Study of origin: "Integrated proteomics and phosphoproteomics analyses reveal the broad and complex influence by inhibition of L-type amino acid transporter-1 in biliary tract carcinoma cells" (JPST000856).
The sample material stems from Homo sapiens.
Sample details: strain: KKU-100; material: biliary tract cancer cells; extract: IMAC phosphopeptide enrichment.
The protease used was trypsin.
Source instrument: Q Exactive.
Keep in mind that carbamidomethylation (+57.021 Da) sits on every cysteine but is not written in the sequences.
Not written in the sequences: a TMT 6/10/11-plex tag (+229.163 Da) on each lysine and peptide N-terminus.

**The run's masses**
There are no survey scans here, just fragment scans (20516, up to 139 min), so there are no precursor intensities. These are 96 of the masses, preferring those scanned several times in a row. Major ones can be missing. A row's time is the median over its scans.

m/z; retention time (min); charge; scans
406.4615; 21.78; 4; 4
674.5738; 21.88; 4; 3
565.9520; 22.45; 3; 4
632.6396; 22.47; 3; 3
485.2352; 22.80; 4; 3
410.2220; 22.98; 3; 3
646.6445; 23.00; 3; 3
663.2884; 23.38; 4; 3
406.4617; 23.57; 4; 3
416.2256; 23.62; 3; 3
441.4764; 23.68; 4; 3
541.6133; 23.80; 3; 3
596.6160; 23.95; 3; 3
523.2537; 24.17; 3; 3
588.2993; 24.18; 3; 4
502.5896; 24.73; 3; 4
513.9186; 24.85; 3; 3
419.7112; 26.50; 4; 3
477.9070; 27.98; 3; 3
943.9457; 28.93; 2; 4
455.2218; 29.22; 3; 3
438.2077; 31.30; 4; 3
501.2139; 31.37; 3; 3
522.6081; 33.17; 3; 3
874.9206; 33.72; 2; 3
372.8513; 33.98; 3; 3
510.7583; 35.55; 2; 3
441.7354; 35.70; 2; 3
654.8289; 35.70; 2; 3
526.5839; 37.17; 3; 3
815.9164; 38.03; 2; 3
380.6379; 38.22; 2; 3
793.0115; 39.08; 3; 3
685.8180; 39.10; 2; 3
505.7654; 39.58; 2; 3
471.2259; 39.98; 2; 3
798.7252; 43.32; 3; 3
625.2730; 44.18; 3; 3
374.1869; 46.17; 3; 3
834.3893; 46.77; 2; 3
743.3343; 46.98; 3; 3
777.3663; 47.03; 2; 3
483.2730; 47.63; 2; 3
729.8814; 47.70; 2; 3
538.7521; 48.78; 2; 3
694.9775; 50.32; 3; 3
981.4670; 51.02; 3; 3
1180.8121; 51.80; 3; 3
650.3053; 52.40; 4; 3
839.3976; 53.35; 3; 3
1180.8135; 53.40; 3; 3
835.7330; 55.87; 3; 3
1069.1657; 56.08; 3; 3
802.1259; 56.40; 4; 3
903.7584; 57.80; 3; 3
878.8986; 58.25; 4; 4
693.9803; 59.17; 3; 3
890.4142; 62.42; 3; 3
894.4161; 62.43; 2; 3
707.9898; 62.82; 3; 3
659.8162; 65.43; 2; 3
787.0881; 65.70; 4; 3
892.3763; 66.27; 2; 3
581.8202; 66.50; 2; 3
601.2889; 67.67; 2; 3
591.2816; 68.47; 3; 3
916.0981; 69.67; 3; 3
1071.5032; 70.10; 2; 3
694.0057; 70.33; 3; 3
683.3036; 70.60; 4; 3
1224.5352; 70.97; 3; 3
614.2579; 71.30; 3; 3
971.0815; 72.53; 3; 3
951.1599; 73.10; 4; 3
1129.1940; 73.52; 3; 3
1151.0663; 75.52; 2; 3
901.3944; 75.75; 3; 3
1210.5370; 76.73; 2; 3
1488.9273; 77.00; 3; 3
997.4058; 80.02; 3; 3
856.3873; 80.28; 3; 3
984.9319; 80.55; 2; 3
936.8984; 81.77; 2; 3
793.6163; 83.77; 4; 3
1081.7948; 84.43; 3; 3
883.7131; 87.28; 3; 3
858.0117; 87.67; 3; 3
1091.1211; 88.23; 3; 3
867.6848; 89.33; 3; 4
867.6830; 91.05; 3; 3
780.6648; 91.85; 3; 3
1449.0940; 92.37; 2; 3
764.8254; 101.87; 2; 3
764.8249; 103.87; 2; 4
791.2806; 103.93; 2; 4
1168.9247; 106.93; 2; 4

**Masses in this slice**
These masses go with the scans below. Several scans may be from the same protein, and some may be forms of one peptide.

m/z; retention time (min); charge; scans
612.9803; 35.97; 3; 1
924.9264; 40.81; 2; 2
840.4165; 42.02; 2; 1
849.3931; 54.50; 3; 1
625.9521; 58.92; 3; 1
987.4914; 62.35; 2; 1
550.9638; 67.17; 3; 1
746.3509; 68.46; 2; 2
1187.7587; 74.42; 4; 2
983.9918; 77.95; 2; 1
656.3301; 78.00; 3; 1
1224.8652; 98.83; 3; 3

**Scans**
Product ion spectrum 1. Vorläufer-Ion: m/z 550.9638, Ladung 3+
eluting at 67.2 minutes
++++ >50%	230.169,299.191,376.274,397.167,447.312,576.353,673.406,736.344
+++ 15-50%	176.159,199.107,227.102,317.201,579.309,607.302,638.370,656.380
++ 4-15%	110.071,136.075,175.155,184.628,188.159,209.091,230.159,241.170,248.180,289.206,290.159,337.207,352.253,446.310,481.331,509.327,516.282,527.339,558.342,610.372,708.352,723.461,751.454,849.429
Rank 1: S(+79.97)PLELEPEAK [99%]
Peak identities:
199.107 internal EP-CO
209.091 internal EP-H2O
227.102 internal EP
230.169 whole tag
337.207 y4++
376.274 y1
397.167 b1
447.312 y2
509.327 b3-H3PO4
558.342 y3-H2O
576.353 y3
579.309 a3
607.302 b3
638.370 b4-H3PO4
656.380 y4-NH3
673.406 y4
708.352 a4
736.344 b4
751.454 b5-H3PO4
849.429 b5

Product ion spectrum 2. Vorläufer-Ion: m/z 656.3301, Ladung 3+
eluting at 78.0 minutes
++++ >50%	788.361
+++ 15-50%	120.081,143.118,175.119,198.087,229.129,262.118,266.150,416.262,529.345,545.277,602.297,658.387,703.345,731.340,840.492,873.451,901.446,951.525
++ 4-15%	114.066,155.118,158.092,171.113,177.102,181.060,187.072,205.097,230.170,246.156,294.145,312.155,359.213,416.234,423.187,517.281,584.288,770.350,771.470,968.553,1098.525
Rank 1: EGEGEGLQS(+79.97)LEIGIAR [99%]
Peak identities:
143.118 internal GL-CO
158.092 y1-NH3
171.113 internal GL
175.119 y1
187.072 internal GE
229.129 y2-NH3
230.170 whole tag
246.156 y2
359.213 b1
416.234 b2
416.262 y4
517.281 a3
529.345 y5
545.277 b3
584.288 b4-H2O
602.297 b4
658.387 y6
703.345 y13-NH3++
731.340 b5
770.350 b6-H2O
771.470 y7
788.361 b6
840.492 y8-H3PO4
873.451 a7
901.446 b7
968.553 y9-H3PO4
1098.525 b9-H3PO4

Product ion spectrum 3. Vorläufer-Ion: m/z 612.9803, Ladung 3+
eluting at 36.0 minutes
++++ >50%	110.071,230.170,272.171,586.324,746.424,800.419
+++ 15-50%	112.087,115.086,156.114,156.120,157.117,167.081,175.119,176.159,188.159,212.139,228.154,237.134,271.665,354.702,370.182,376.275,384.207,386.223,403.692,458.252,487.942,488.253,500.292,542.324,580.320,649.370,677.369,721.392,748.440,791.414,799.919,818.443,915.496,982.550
Rank 1: RSS(+79.97)PSPPPSEEK selected as M+1 [60%] or RS(+79.97)SPSPPPSEEK selected as M+1 [25%] or RSSPS(+79.97)PPPSEEK selected as M+1 [5%]
Peak identities, assuming the first:
112.087 R-NH3 immonium
230.170 whole tag
271.665 b3-H3PO4++
376.275 y1
403.692 b5-H2O++
458.252 y6++
542.324 b3-H3PO4
721.392 y4
818.443 y5
915.496 y6

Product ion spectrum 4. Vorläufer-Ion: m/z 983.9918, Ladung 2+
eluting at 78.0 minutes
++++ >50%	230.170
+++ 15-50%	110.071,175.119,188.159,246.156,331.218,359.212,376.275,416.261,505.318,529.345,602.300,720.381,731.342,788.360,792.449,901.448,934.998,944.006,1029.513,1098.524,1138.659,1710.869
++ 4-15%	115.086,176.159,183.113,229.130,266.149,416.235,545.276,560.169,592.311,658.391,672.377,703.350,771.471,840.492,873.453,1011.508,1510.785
Same neutral mass as scan 2, in a different charge state and at about the same time. Shared peaks include scan 2's b6, b7, y1, y2, y4, y5, y6 and y7.
Rank 1: EGEGEGLQS(+79.97)LEIGIAR [99%]
Peak identities:
175.119 y1
229.130 y2-NH3
230.170 whole tag
246.156 y2
331.218 a1
359.212 b1
416.235 b2
416.261 y4
529.345 y5
545.276 b3
602.300 b4
658.391 y6
703.350 a5
731.342 b5
771.471 y7
788.360 b6
840.492 y8-H3PO4
873.453 a7
901.448 b7
934.998 prec-H3PO4++
1029.513 b8
1098.524 b9-H3PO4
1138.659 y11-H3PO4

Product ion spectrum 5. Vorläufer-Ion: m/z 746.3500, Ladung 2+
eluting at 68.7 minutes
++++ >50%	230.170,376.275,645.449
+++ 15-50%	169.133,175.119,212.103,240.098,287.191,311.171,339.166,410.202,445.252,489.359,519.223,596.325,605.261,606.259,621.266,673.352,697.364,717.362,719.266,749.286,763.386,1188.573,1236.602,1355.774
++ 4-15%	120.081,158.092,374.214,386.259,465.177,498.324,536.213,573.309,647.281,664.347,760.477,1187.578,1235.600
Rank 1: unidentified

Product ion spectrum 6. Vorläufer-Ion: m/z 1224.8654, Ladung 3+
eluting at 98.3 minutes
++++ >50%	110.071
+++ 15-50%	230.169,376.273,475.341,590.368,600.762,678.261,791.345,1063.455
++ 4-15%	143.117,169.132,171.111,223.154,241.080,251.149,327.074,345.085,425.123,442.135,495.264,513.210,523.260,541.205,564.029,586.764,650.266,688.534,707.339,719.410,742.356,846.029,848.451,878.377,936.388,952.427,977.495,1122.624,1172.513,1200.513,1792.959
Rank 1: unidentified

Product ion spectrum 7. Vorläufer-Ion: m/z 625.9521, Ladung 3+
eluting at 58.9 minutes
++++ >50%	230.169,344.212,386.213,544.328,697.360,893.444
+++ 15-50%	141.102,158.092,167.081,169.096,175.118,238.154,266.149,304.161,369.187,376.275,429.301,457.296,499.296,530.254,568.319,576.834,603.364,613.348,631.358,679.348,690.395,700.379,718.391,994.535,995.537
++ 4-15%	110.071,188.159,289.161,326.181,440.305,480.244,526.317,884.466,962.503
Rank 1: NISSSPS(+79.97)VES(+79.97)LPGGR [90%] or NISSS(+79.97)PSVES(+79.97)LPGGR [5%]
Peak identities, assuming the first:
158.092 y1-NH3
175.118 y1
230.169 whole tag
289.161 y3
344.212 b1
369.187 y4-NH3
386.213 y4
429.301 a2
457.296 b2
499.296 y5
526.317 b3-H2O
544.328 b3
568.319 y6-H3PO4
603.364 a4
613.348 b4-H2O
631.358 b4
690.395 a5
697.360 y7-H3PO4
700.379 b5-H2O
718.391 b5
884.466 b7-H3PO4

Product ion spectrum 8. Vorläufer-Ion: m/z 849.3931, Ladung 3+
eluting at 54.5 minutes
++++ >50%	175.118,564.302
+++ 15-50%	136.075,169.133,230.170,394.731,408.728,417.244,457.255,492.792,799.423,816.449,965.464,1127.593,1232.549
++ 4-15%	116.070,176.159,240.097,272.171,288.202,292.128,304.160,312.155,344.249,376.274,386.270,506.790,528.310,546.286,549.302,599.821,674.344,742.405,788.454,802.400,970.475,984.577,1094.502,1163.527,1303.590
Rank 1: RQTSGGPVDASS(+79.97)EYQQELER [85%] or RQTSGGPVDAS(+79.97)SEYQQELER [15%]
Peak identities, assuming the first:
136.075 Y immonium
175.118 y1
230.170 whole tag
292.128 internal YQ
304.160 y2
312.155 internal PVD
386.270 b1
408.728 b6++
417.244 y3
457.255 b7++
506.790 b8++
546.286 y4
564.302 b9++
599.821 b10++
674.344 y5
742.405 b5-NH3
788.454 a6
799.423 b6-NH3
802.400 y6
816.449 b6
965.464 y7
1094.502 y8
1127.593 b9
1163.527 y9-H3PO4

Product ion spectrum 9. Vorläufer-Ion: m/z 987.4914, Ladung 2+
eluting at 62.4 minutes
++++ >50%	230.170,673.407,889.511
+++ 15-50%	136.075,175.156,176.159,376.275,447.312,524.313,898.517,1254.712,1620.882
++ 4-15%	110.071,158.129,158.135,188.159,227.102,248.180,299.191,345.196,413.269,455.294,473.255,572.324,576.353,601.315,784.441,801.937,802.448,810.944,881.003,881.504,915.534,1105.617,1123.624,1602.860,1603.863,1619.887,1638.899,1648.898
Compared with scan 1, the neutral mass is about 323.10 Da heavier. Shared peaks include scan 1's y1, y2, y3 and y4.
Rank 1: S(+79.97)RS(+79.97)PLELEPEAK [99%]
Peak identities:
230.170 whole tag
376.275 y1
447.312 y2
455.294 b2-H3PO4
576.353 y3
673.407 y4
784.441 y5-H2O
802.448 y5
915.534 y6
1254.712 y9

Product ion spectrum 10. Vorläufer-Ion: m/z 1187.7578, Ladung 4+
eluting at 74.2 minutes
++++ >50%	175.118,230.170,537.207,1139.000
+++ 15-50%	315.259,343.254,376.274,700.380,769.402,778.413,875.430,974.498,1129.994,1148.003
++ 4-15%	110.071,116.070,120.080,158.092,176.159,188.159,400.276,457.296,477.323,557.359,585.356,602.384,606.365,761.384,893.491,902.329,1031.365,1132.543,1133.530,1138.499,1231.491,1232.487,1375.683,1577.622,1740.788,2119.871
Rank 1: VESSENVPS(+79.97)PTHPPVVINAADDDEDDDDQFS(+79.97)EEGDETK selected as M+1 [40%] or VESSENVPS(+79.97)PT(+79.97)HPPVVINAADDDEDDDDQFSEEGDETK selected as M+1 [10%] or VESSENVPS(+79.97)PTHPPVVIN(+0.98)AADDDEDDDDQFS(+79.97)EEGDETK [5%]
Peak identities, assuming the first:
110.071 H immonium
120.080 F immonium
230.170 whole tag
376.274 y1
477.323 y2
606.365 y3
761.384 b5
778.413 y5
875.430 b6
974.498 b7

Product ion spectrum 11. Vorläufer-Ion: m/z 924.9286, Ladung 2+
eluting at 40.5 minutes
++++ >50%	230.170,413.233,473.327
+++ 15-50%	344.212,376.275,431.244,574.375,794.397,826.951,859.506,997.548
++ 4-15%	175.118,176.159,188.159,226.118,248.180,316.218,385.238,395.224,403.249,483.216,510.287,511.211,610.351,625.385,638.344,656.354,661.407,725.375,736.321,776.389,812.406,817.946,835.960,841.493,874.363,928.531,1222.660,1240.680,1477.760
Rank 1: NS(+79.97)PQSS(+79.97)PTSTPK [90%] or NS(+79.97)PQSSPT(+79.97)STPK [5%]
Peak identities, assuming the first:
226.118 internal PQ
230.170 whole tag
316.218 a1
344.212 b1
376.275 y1
413.233 b2-H3PO4
473.327 y2
483.216 a2
510.287 b3-H3PO4
511.211 b2
574.375 y3
638.344 b4-H3PO4
661.407 y4
725.375 b5-H3PO4
736.321 b4
841.493 y6-H2O
859.506 y6
928.531 y7-H3PO4
1240.680 y10-H3PO4

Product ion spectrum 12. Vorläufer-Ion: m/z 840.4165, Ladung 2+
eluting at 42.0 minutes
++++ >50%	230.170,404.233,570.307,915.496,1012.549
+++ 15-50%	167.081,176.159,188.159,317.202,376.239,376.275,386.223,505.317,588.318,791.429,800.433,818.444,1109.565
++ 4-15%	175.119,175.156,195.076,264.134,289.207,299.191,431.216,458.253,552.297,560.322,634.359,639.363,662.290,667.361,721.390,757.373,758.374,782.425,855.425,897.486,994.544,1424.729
Rank 1: SSPS(+79.97)PPPSEEK [99%]
Peak identities:
230.170 whole tag
289.207 a1
317.202 b1
376.239 a2
376.275 y1
386.223 b2-H2O
404.233 b2
458.253 y6++
505.317 y2
570.307 b4-H3PO4
634.359 y3
667.361 b5-H3PO4
721.390 y4
791.429 prec-H3PO4++
800.433 y5-H2O
818.444 y5
897.486 y6-H2O
915.496 y6
994.544 y7-H2O
1012.549 y7

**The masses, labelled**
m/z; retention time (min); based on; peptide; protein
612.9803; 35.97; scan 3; RSS(+79.97)PSPPPSEEK selected as M+1 (site uncertain); SNX11
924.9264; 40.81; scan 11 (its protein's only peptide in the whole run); NS(+79.97)PQSS(+79.97)PTSTPK (site uncertain); IVNS1ABP (rests on one peptide)
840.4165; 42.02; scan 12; SSPS(+79.97)PPPSEEK; SNX11
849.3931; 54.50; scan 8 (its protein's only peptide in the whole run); RQTSGGPVDASS(+79.97)EYQQELER (site uncertain); ATP5PF (rests on one peptide)
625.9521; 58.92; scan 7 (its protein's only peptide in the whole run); NISSSPS(+79.97)VES(+79.97)LPGGR (site uncertain); TBC1D5 (rests on one peptide)
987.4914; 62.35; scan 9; S(+79.97)RS(+79.97)PLELEPEAK; DDB2
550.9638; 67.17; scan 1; S(+79.97)PLELEPEAK; DDB2
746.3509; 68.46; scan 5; not assigned; -
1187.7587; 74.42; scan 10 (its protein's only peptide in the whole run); VESSENVPS(+79.97)PTHPPVVINAADDDEDDDDQFS(+79.97)EEGDETK selected as M+1 (only a guess); ZC3H11A, if the peptide is right (rests on one peptide)
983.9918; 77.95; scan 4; EGEGEGLQS(+79.97)LEIGIAR; AHNAK2
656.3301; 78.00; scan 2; EGEGEGLQS(+79.97)LEIGIAR; AHNAK2
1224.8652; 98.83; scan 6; not assigned; -

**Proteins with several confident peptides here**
- Scans 1 and 9: 2 peptides of DNA damage-binding protein 2 (DDB2, Q92466). These scans cover residues 24-35 of its 427 residues.
- Scans 3 and 12: 2 peptides of Sorting nexin-11 (SNX11, Q9Y5W9). These scans cover residues 190-201 of its 270 residues.